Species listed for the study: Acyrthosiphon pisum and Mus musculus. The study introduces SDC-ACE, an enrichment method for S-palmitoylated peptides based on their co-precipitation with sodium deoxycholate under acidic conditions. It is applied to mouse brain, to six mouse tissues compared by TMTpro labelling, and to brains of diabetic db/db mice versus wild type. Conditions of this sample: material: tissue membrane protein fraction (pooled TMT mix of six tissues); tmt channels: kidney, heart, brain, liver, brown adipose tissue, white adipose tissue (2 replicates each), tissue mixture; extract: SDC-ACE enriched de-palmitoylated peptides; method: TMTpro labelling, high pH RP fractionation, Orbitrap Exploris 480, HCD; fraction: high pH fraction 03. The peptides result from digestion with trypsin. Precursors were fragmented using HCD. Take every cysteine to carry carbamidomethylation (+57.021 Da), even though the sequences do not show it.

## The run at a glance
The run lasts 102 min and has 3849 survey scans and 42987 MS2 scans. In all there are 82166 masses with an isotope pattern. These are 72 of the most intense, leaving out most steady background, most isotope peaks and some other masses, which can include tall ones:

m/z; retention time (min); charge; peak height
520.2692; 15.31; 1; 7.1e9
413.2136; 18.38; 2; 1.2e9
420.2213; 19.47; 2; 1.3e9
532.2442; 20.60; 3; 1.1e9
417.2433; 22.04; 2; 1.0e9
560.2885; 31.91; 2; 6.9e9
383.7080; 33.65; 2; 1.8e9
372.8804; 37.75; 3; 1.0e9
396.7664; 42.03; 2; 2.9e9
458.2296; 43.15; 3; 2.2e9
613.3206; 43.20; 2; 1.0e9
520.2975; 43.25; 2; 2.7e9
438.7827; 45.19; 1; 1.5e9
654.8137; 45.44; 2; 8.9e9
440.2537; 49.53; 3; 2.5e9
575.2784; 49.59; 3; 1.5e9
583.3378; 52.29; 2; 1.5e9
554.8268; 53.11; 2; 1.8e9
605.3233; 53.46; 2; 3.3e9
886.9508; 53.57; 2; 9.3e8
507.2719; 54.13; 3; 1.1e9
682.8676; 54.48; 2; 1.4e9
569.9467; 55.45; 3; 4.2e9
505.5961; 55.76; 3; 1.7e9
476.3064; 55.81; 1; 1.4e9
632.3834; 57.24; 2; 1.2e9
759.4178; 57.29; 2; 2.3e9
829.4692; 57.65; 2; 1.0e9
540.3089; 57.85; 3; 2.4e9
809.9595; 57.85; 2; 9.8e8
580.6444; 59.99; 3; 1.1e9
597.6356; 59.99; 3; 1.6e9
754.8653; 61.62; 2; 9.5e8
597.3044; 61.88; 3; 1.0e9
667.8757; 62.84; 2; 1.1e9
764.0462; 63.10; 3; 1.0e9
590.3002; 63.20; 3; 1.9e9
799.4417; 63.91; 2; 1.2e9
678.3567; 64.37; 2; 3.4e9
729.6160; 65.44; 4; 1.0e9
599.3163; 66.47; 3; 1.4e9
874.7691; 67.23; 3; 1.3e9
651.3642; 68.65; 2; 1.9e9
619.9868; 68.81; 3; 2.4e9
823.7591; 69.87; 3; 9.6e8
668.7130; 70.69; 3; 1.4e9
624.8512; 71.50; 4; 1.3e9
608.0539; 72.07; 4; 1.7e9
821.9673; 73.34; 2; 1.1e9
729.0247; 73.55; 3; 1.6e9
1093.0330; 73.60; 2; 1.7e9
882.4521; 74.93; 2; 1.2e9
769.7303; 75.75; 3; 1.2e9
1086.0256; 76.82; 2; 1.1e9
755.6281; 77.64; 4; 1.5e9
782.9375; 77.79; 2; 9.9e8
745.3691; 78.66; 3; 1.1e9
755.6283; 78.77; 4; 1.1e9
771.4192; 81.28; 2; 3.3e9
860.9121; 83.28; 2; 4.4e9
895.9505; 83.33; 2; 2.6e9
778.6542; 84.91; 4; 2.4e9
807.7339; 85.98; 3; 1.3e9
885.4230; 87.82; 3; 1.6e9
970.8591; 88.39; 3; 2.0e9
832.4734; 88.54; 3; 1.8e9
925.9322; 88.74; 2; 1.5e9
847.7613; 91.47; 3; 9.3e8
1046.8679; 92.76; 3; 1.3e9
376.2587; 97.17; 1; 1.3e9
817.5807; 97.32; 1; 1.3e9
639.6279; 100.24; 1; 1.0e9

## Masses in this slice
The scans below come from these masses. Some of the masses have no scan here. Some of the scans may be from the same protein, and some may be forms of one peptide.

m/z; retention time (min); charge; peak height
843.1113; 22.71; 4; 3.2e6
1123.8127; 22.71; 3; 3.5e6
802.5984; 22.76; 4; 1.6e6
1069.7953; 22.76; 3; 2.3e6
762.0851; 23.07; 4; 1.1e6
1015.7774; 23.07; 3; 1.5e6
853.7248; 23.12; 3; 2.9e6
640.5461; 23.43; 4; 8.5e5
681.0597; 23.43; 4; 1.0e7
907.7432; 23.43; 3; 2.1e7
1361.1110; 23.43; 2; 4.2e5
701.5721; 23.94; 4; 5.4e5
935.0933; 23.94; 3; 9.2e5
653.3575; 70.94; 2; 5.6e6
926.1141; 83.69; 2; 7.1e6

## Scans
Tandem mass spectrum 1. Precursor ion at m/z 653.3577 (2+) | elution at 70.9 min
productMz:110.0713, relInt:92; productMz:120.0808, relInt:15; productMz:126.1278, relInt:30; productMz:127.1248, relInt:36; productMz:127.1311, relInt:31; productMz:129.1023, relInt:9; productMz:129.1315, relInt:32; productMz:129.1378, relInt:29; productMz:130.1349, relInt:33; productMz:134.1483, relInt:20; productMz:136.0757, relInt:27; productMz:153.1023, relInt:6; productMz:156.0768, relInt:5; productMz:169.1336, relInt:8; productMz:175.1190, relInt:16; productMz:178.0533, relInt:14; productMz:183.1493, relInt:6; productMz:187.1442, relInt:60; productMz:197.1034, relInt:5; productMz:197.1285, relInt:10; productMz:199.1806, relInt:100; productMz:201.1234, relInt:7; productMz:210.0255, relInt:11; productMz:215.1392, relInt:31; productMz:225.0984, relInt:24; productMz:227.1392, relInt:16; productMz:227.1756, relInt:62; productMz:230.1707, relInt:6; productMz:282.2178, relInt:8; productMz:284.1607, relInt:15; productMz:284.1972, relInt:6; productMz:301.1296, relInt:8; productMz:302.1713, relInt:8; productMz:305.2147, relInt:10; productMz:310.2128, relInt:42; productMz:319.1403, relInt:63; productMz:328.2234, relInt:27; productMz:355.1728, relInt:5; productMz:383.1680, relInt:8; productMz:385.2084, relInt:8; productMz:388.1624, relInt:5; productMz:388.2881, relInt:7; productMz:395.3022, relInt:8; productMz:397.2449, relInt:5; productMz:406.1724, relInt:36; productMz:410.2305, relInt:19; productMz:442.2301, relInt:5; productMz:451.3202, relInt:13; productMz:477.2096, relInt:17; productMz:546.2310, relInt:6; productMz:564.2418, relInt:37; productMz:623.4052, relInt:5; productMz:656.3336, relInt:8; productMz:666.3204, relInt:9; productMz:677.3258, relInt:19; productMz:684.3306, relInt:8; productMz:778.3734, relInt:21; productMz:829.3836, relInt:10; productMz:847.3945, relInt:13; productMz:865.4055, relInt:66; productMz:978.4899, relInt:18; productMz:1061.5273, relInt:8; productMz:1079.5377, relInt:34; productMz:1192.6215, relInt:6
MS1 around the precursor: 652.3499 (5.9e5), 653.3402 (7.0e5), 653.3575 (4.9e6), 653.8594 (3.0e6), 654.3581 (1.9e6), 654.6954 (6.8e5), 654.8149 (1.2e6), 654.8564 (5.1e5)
Leading candidate: ILTISTLSASHY
Estimated probability: 99%
Peaks accounted for:
- 199.1806: a_2
- 110.0713: H immonium
- 865.4055: y_8
- 319.1403: y_2
- 227.1756: b_2
- 187.1442: LT-28 internal
- 310.2128: b_3-18
- 564.2418: y_5
- 406.1724: y_3
- 1079.5377: y_10
- 215.1392: LT internal
- 328.2234: b_3
- 136.0757: Y immonium
- 225.0984: SH internal
- 778.3734: y_7
- 677.3258: y_6
- 978.4899: y_9
- 477.2096: y_4
- 284.1607: TIS-18 internal
- 847.3945: y_8-18
- 197.1285: LT-18 internal
- 383.1680: SASH internal
- 1061.5273: y_10-18
- 301.1296: y_2-18
- 302.1713: TIS internal
- 201.1234: IS internal
- 546.2310: y_5-18
- 1192.6215: y_11
- 388.1624: y_3-18
- 197.1034: SH-28 internal

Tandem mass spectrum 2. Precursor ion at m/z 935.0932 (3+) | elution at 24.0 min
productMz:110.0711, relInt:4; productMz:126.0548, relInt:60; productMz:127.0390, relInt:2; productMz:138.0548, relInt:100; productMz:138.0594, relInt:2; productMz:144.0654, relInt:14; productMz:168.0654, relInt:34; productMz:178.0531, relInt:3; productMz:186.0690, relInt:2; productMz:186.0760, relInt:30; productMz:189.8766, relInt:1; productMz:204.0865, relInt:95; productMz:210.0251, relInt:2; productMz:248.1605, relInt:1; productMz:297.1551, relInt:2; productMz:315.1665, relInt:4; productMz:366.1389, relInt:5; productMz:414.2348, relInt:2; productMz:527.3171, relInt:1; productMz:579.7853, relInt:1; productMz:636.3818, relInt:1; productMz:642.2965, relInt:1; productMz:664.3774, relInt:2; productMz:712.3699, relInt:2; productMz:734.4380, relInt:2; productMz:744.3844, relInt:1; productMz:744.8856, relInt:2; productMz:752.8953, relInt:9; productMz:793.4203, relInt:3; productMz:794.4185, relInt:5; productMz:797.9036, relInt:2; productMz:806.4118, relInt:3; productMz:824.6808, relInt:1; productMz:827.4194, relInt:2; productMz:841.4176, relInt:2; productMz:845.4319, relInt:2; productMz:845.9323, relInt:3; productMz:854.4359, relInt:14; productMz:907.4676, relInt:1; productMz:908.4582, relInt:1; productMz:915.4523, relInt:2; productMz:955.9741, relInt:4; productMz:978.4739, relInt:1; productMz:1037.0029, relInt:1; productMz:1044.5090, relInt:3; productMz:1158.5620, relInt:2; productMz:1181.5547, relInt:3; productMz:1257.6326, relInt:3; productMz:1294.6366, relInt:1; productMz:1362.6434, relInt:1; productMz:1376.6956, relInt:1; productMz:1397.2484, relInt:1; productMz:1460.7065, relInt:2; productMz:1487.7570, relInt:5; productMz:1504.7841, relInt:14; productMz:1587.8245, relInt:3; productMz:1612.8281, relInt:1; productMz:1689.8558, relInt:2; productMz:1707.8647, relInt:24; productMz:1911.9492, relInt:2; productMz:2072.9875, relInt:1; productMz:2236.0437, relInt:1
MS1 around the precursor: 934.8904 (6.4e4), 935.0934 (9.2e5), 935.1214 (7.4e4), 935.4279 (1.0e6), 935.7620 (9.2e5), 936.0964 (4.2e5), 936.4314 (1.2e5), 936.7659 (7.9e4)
Leading candidate: VSQVLHEGGHN[Glycan:HexNAc4Hex3]VTK
Estimated probability: 90%
Peaks accounted for:
- 138.0548: ox HexNAc fragment
- 204.0865: ox HexNAc
- 168.0654: ox HexNAc-2H2O
- 186.0760: ox HexNAc-H2O
- 1707.8647: Y1
- 854.4359: Y1^2
- 1504.7841: Y0
- 144.0654: ox HexNAc fragment
- 752.8953: Y0^2
- 366.1389: ox HexHexNAc
- 955.9741: Y2^2
- 110.0711: H immonium
- 315.1665: b_3
- 793.4203: b_7
- 1257.6326: b_12
- 664.3774: b_6
- 297.1551: b_3-18
- 1158.5620: b_11
- 414.2348: b_4
- 712.3699: y_7
- 841.4176: y_8
- 2072.9875: Y3
- 907.4676: b_9
- 978.4739: y_9
- 527.3171: b_5
- 248.1605: y_2
- 579.7853: b_11^2
- 636.3818: a_6
- 1037.0029: Y3^2

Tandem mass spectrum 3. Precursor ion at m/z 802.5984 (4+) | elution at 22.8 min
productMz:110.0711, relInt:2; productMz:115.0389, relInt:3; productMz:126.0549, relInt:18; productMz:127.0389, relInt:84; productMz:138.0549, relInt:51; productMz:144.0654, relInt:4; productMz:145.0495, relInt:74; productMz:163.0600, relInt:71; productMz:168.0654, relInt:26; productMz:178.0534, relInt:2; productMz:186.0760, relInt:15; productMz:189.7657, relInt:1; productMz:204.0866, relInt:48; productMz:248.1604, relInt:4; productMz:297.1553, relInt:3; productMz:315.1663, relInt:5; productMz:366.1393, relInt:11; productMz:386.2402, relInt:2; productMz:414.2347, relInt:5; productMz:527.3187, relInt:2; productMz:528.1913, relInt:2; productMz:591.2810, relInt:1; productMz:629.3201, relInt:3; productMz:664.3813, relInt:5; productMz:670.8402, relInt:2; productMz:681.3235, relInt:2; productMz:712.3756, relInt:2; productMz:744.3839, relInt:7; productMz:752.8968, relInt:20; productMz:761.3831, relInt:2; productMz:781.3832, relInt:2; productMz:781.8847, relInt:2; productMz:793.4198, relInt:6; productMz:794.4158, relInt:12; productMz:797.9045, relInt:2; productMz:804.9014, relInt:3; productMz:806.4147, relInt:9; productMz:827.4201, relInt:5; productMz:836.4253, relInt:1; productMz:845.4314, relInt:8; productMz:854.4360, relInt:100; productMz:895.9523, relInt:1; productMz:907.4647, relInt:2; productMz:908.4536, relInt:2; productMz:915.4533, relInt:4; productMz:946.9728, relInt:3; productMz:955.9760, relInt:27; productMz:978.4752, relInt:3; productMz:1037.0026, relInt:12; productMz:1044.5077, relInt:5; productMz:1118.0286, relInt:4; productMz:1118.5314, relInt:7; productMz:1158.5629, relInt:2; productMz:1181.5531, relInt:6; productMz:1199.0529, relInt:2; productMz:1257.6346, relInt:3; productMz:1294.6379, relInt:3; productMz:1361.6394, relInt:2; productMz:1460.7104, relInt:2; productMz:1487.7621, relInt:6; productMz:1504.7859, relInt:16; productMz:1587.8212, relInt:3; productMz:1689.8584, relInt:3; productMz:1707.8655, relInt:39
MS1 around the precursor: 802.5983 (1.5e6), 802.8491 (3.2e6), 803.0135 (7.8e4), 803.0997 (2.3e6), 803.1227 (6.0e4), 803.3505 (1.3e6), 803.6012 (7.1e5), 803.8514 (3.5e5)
Leading candidate: VSQVLHEGGHN[Glycan:HexNAc2Hex8]VTK
Estimated probability: 90%
Peaks accounted for:
- 854.4360: Y1^2
- 138.0549: ox HexNAc fragment
- 204.0866: ox HexNAc
- 1707.8655: Y1
- 955.9760: Y2^2
- 168.0654: ox HexNAc-2H2O
- 752.8968: Y0^2
- 1504.7859: Y0
- 186.0760: ox HexNAc-H2O
- 1037.0026: Y3^2
- 366.1393: ox HexHexNAc
- 1118.5314: Y4^2 isotope
- 793.4198: b_7
- 315.1663: b_3
- 664.3813: b_6
- 414.2347: b_4
- 1118.0286: Y4^2
- 144.0654: ox HexNAc fragment
- 248.1604: y_2
- 978.4752: y_9
- 1257.6346: b_12
- 629.3201: b_12^2
- 297.1553: b_3-18
- 1158.5629: b_11
- 110.0711: H immonium
- 386.2402: a_4
- 1199.0529: Y5^2
- 712.3756: y_7
- 528.1913: ox Hex2HexNAc
- 527.3187: b_5
- 907.4647: b_9
- 670.8402: b_13-18^2

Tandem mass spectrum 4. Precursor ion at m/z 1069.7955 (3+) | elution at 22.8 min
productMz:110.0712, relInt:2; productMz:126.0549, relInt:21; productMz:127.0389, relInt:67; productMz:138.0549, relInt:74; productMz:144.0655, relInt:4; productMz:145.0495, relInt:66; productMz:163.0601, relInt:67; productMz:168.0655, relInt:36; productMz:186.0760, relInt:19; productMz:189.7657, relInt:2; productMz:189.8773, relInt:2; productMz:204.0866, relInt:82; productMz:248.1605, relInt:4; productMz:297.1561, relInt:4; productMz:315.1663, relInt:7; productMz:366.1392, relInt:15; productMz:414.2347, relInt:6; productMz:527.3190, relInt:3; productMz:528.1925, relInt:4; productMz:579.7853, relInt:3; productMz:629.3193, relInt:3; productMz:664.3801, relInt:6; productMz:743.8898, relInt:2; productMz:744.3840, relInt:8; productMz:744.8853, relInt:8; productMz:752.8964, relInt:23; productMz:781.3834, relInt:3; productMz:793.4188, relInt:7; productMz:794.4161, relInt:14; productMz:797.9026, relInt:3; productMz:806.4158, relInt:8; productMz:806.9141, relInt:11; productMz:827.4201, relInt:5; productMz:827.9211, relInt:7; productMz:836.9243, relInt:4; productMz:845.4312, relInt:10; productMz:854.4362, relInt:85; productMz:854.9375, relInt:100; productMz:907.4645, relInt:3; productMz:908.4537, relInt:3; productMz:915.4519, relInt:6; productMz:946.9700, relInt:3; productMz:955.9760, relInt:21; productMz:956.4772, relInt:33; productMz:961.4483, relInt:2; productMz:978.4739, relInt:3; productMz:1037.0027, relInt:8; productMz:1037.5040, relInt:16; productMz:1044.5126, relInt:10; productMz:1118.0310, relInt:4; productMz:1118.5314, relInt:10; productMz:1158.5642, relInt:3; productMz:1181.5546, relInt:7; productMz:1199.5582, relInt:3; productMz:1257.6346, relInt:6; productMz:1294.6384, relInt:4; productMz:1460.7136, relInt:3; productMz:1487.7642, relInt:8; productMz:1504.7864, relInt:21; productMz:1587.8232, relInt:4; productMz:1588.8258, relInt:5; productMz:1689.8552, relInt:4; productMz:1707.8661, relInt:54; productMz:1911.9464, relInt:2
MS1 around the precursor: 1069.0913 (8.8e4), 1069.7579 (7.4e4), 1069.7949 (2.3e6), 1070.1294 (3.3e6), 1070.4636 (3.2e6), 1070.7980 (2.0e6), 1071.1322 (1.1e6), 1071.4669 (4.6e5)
Leading candidate: VSQVLHEGGHN[Glycan:HexNAc2Hex8]VTK
Estimated probability: 90%
Peaks accounted for:
- 854.9375: Y1^2 isotope
- 854.4362: Y1^2
- 204.0866: ox HexNAc
- 138.0549: ox HexNAc fragment
- 1707.8661: Y1
- 168.0655: ox HexNAc-2H2O
- 956.4772: Y2^2 isotope
- 752.8964: Y0^2
- 1504.7864: Y0
- 955.9760: Y2^2
- 186.0760: ox HexNAc-H2O
- 1037.5040: Y3^2 isotope
- 366.1392: ox HexHexNAc
- 1044.5126: b_10
- 1037.0027: Y3^2
- 793.4188: b_7
- 315.1663: b_3
- 664.3801: b_6
- 414.2347: b_4
- 1257.6346: b_12
- 144.0655: ox HexNAc fragment
- 528.1925: ox Hex2HexNAc
- 297.1561: b_3-18
- 248.1605: y_2
- 1118.0310: Y4^2
- 527.3190: b_5
- 907.4645: b_9
- 978.4739: y_9
- 1158.5642: b_11
- 629.3193: b_12^2
- 579.7853: b_11^2
- 961.4483: y_9-17
- 110.0712: H immonium

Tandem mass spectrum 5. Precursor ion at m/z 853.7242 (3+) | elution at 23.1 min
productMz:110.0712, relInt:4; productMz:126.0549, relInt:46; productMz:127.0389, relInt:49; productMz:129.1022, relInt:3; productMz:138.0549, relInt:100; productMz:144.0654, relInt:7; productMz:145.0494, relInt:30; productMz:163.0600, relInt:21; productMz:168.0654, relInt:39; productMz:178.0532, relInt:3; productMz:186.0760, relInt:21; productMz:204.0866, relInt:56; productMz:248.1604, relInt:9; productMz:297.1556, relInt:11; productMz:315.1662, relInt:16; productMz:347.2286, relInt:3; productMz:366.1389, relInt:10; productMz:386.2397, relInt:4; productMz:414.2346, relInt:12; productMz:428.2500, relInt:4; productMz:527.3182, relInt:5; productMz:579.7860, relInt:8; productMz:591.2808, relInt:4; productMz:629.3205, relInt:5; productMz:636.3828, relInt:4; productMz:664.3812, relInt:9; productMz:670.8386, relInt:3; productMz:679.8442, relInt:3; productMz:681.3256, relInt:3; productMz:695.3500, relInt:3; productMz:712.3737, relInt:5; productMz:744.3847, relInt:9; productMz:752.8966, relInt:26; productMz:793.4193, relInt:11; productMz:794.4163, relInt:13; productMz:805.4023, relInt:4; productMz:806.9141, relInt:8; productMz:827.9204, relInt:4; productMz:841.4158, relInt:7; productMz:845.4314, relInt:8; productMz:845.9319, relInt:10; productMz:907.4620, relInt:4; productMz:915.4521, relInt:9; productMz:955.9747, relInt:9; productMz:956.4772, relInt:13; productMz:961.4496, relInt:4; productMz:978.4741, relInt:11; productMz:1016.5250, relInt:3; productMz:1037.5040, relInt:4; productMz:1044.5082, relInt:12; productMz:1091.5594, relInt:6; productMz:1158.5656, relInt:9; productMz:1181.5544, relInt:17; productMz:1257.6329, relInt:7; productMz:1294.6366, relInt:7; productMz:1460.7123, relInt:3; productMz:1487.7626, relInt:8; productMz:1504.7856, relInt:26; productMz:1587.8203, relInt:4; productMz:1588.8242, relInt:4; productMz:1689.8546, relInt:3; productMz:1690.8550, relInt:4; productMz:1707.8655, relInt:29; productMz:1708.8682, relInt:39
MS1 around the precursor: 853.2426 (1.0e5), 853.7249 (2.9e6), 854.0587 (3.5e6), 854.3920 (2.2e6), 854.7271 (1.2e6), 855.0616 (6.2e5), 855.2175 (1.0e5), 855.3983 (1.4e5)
Leading candidate: VSQVLHEGGHN[Glycan:HexNAc2Hex4]VTK
Estimated probability: 90%
Peaks accounted for:
- 138.0549: ox HexNAc fragment
- 204.0866: ox HexNAc
- 168.0654: ox HexNAc-2H2O
- 1708.8682: Y1 isotope
- 1707.8655: Y1
- 1504.7856: Y0
- 752.8966: Y0^2
- 186.0760: ox HexNAc-H2O
- 315.1662: b_3
- 956.4772: Y2^2 isotope
- 414.2346: b_4
- 793.4193: b_7
- 297.1556: b_3-18
- 978.4741: y_9
- 366.1389: ox HexHexNAc
- 1158.5656: b_11
- 955.9747: Y2^2
- 664.3812: b_6
- 248.1604: y_2
- 579.7860: b_11^2
- 1257.6329: b_12
- 144.0654: ox HexNAc fragment
- 841.4158: y_8
- 1091.5594: y_10
- 712.3737: y_7
- 629.3205: b_12^2
- 527.3182: b_5
- 907.4620: b_9
- 110.0712: H immonium
- 636.3828: a_6
- 386.2397: a_4
- 428.2500: SQVL internal
- 961.4496: y_9-17
- 695.3500: y_7-17
- 129.1022: y_1-18
- 347.2286: y_3
- 679.8442: b_13^2
- 670.8386: b_13-18^2

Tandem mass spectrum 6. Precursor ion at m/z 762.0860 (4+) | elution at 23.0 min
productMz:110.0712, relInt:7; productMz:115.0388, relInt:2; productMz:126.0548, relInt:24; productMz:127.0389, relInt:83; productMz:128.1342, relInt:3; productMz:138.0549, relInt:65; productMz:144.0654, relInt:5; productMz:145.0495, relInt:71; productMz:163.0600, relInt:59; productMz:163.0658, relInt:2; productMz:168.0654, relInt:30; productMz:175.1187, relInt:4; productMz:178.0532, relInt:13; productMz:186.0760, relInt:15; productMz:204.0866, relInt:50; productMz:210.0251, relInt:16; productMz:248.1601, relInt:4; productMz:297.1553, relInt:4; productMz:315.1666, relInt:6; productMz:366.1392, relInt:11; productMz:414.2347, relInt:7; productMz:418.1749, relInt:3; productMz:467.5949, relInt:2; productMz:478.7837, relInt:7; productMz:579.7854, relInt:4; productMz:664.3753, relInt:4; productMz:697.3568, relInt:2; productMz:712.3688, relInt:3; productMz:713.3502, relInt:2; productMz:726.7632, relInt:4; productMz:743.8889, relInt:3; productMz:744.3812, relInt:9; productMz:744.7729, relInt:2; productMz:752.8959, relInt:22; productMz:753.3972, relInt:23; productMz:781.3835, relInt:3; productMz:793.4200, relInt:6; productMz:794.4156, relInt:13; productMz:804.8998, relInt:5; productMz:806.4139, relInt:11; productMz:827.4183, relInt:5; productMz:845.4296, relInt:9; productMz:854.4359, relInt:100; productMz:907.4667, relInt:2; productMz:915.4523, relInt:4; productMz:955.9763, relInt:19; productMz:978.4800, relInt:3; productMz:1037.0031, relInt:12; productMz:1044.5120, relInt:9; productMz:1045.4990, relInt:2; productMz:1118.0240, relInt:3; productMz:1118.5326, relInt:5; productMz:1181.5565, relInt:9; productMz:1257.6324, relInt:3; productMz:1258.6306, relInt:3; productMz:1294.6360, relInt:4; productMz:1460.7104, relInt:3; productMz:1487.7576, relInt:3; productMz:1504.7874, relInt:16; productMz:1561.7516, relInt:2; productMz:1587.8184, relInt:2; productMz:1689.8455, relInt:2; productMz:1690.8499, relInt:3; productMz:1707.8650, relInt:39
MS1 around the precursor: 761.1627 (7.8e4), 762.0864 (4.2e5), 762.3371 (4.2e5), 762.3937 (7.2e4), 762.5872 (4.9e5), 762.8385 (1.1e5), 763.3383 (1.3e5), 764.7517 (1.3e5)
Leading candidate: VSQVLHEGGHN[Glycan:HexNAc2Hex7]VTK
Estimated probability: 90%
Peaks accounted for:
- 854.4359: Y1^2
- 138.0549: ox HexNAc fragment
- 204.0866: ox HexNAc
- 1707.8650: Y1
- 168.0654: ox HexNAc-2H2O
- 753.3972: Y0^2 isotope
- 752.8959: Y0^2
- 955.9763: Y2^2
- 1504.7874: Y0
- 186.0760: ox HexNAc-H2O
- 1037.0031: Y3^2
- 366.1392: ox HexHexNAc
- 1044.5120: b_10
- 110.0712: H immonium
- 414.2347: b_4
- 315.1666: b_3
- 793.4200: b_7
- 1118.5326: Y4^2 isotope
- 144.0654: ox HexNAc fragment
- 664.3753: b_6
- 248.1601: y_2
- 297.1553: b_3-18
- 579.7854: b_11^2
- 1258.6306: b_12 isotope
- 1257.6324: b_12
- 1118.0240: Y4^2
- 978.4800: y_9
- 712.3688: y_7
- 907.4667: b_9

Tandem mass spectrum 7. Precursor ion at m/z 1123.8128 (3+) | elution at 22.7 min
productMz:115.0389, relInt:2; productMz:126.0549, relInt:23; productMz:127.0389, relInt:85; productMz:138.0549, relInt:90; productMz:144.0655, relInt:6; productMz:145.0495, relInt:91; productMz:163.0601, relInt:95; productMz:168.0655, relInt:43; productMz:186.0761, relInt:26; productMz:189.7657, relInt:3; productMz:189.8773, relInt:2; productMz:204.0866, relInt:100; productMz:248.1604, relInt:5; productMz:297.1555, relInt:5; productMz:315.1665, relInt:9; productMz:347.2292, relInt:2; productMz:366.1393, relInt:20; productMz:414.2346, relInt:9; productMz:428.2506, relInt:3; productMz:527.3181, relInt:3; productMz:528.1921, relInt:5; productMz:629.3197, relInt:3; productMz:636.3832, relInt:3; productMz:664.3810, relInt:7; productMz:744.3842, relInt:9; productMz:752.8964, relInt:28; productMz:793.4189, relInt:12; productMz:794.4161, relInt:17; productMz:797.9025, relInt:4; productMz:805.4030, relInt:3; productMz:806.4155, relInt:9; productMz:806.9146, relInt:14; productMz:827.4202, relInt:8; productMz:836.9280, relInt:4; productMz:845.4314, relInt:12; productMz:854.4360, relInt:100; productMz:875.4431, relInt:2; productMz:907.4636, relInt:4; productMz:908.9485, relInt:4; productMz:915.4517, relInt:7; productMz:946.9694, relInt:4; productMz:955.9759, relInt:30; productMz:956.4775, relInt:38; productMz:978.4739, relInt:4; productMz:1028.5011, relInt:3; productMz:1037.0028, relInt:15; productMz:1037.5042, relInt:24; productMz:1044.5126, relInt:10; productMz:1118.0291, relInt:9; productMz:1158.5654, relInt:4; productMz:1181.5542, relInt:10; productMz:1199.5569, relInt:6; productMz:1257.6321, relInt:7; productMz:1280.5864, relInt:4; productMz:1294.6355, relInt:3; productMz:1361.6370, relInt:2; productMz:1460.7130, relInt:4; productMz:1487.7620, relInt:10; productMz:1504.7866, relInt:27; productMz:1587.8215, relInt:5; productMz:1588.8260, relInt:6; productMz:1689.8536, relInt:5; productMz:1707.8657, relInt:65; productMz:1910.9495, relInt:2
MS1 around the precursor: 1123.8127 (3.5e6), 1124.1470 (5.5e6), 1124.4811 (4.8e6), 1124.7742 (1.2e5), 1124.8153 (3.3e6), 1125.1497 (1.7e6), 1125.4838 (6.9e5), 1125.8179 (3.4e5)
Leading candidate: VSQVLHEGGHN[Glycan:HexNAc2Hex9]VTK
Estimated probability: 90%
Peaks accounted for:
- 854.4360: Y1^2
- 204.0866: ox HexNAc
- 138.0549: ox HexNAc fragment
- 1707.8657: Y1
- 168.0655: ox HexNAc-2H2O
- 956.4775: Y2^2 isotope
- 955.9759: Y2^2
- 752.8964: Y0^2
- 1504.7866: Y0
- 186.0761: ox HexNAc-H2O
- 1037.5042: Y3^2 isotope
- 366.1393: ox HexHexNAc
- 1037.0028: Y3^2
- 793.4189: b_7
- 1044.5126: b_10
- 414.2346: b_4
- 1118.0291: Y4^2
- 315.1665: b_3
- 664.3810: b_6
- 1257.6321: b_12
- 144.0655: ox HexNAc fragment
- 248.1604: y_2
- 528.1921: ox Hex2HexNAc
- 297.1555: b_3-18
- 1158.5654: b_11
- 907.4636: b_9
- 978.4739: y_9
- 527.3181: b_5
- 636.3832: a_6
- 629.3197: b_12^2
- 428.2506: SQVL internal
- 347.2292: y_3
- 1910.9495: Y2

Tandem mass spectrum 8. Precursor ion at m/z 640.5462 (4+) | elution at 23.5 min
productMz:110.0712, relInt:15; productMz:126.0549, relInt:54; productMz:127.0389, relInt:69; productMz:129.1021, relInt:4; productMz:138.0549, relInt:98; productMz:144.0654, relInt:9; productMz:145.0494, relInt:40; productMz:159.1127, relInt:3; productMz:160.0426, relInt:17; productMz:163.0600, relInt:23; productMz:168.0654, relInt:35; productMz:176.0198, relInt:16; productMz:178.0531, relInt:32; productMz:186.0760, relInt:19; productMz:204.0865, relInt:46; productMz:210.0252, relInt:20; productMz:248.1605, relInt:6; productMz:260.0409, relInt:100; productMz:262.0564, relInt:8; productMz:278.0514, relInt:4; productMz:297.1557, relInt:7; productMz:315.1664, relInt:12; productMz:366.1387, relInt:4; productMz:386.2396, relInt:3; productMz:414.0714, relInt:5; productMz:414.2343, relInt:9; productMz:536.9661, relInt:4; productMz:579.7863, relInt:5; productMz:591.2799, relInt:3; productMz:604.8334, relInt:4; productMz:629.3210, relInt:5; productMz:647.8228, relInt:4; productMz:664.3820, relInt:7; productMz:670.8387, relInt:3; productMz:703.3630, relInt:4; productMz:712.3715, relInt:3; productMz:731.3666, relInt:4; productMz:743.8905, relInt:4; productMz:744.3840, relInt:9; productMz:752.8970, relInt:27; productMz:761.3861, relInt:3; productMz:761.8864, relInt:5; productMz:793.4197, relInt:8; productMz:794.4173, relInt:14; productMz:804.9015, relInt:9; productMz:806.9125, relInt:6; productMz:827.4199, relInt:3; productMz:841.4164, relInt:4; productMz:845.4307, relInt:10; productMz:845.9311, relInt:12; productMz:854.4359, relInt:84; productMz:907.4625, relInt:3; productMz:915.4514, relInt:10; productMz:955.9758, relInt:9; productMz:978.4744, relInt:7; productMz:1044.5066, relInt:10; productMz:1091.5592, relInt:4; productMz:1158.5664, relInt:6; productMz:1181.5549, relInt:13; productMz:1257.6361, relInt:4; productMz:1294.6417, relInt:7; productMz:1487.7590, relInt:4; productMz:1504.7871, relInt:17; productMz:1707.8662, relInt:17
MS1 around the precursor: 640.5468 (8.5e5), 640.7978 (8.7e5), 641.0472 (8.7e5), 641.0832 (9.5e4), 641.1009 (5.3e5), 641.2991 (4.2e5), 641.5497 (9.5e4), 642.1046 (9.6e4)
Leading candidate: VSQVLHEGGHN[Glycan:HexNAc2Hex4]VTK
Estimated probability: 90%
Peaks accounted for:
- 138.0549: ox HexNAc fragment
- 854.4359: Y1^2
- 204.0865: ox HexNAc
- 168.0654: ox HexNAc-2H2O
- 752.8970: Y0^2
- 186.0760: ox HexNAc-H2O
- 1707.8662: Y1
- 1504.7871: Y0
- 110.0712: H immonium
- 315.1664: b_3
- 414.2343: b_4
- 144.0654: ox HexNAc fragment
- 955.9758: Y2^2
- 793.4197: b_7
- 297.1557: b_3-18
- 978.4744: y_9
- 664.3820: b_6
- 248.1605: y_2
- 1158.5664: b_11
- 579.7863: b_11^2
- 629.3210: b_12^2
- 841.4164: y_8
- 1257.6361: b_12
- 366.1387: ox HexHexNAc
- 1091.5592: y_10
- 129.1021: y_1-18
- 703.3630: y_13^2
- 386.2396: a_4
- 907.4625: b_9
- 159.1127: a_2
- 712.3715: y_7
- 670.8387: b_13-18^2

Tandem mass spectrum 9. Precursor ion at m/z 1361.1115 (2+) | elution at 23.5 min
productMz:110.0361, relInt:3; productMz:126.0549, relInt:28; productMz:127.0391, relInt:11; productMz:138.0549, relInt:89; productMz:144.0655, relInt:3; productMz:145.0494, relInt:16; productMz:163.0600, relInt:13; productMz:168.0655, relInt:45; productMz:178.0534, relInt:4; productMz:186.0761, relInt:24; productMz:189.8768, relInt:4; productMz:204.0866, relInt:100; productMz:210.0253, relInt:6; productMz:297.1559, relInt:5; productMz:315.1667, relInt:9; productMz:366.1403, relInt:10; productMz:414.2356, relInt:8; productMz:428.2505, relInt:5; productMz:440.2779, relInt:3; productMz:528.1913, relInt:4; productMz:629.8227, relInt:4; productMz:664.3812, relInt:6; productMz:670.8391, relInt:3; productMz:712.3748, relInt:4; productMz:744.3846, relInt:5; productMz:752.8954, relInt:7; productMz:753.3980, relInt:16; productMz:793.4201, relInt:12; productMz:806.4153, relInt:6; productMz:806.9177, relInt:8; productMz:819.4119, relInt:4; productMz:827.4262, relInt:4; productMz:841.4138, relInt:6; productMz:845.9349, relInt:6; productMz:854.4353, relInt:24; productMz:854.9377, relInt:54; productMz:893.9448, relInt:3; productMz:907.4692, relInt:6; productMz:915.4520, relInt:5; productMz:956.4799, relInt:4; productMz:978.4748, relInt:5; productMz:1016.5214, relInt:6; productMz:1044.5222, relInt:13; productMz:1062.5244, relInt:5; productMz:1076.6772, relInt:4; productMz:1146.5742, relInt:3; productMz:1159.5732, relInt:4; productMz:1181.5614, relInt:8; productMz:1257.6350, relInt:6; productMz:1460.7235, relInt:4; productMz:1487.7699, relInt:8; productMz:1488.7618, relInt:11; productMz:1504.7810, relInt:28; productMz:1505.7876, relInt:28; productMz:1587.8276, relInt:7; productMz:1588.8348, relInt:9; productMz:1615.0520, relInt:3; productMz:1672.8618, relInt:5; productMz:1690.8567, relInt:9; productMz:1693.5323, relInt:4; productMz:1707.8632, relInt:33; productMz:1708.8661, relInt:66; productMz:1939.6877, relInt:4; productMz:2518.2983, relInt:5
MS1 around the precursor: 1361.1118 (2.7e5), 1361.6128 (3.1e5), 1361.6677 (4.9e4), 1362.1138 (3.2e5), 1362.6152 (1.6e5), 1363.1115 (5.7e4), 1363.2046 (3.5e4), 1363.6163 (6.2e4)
Leading candidate: VSQVLHEGGHN[Glycan:HexNAc2Hex5]VTK
Estimated probability: 90%
Peaks accounted for:
- 204.0866: ox HexNAc
- 138.0549: ox HexNAc fragment
- 1708.8661: Y1 isotope
- 168.0655: ox HexNAc-2H2O
- 1707.8632: Y1
- 1505.7876: Y0 isotope
- 1504.7810: Y0
- 186.0761: ox HexNAc-H2O
- 854.4353: Y1^2
- 1044.5222: b_10
- 793.4201: b_7
- 366.1403: ox HexHexNAc
- 315.1667: b_3
- 414.2356: b_4
- 752.8954: Y0^2
- 841.4138: y_8
- 664.3812: b_6
- 907.4692: b_9
- 1257.6350: b_12
- 978.4748: y_9
- 428.2505: SQVL internal
- 297.1559: b_3-18
- 712.3748: y_7
- 528.1913: ox Hex2HexNAc
- 144.0655: ox HexNAc fragment
- 670.8391: b_13-18^2

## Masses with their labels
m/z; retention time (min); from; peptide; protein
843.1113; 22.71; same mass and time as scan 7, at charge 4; VSQVLHEGGHN[Glycan:HexNAc2Hex9]VTK; Ugt3a2
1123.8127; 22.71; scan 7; VSQVLHEGGHN[Glycan:HexNAc2Hex9]VTK; Ugt3a2
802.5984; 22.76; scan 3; VSQVLHEGGHN[Glycan:HexNAc2Hex8]VTK; Ugt3a2
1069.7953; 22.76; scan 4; VSQVLHEGGHN[Glycan:HexNAc2Hex8]VTK; Ugt3a2
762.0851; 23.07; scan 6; VSQVLHEGGHN[Glycan:HexNAc2Hex7]VTK; Ugt3a2
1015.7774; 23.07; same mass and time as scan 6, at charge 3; VSQVLHEGGHN[Glycan:HexNAc2Hex7]VTK; Ugt3a2
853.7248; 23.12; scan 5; VSQVLHEGGHN[Glycan:HexNAc2Hex4]VTK; Ugt3a2
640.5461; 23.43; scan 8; VSQVLHEGGHN[Glycan:HexNAc2Hex4]VTK; Ugt3a2
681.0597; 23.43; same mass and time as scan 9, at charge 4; VSQVLHEGGHN[Glycan:HexNAc2Hex5]VTK; Ugt3a2
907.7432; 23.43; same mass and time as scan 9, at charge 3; VSQVLHEGGHN[Glycan:HexNAc2Hex5]VTK; Ugt3a2
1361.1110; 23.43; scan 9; VSQVLHEGGHN[Glycan:HexNAc2Hex5]VTK; Ugt3a2
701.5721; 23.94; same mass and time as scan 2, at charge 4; VSQVLHEGGHN[Glycan:HexNAc4Hex3]VTK; Ugt3a2
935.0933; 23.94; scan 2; VSQVLHEGGHN[Glycan:HexNAc4Hex3]VTK; Ugt3a2
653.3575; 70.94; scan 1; ILTISTLSASHY; Ugt3a2 (or a close relative)
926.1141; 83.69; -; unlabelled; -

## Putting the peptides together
- Scans 1, 2, 3, 4, 5, 6, 7, 8 and 9: 2 peptides of UDP-glucuronosyltransferase 3A2 (Ugt3a2, Q8JZZ0). These scans cover residues 25-36 and 42-55 of its 523 residues. 1 of the peptides could also come from a close relative.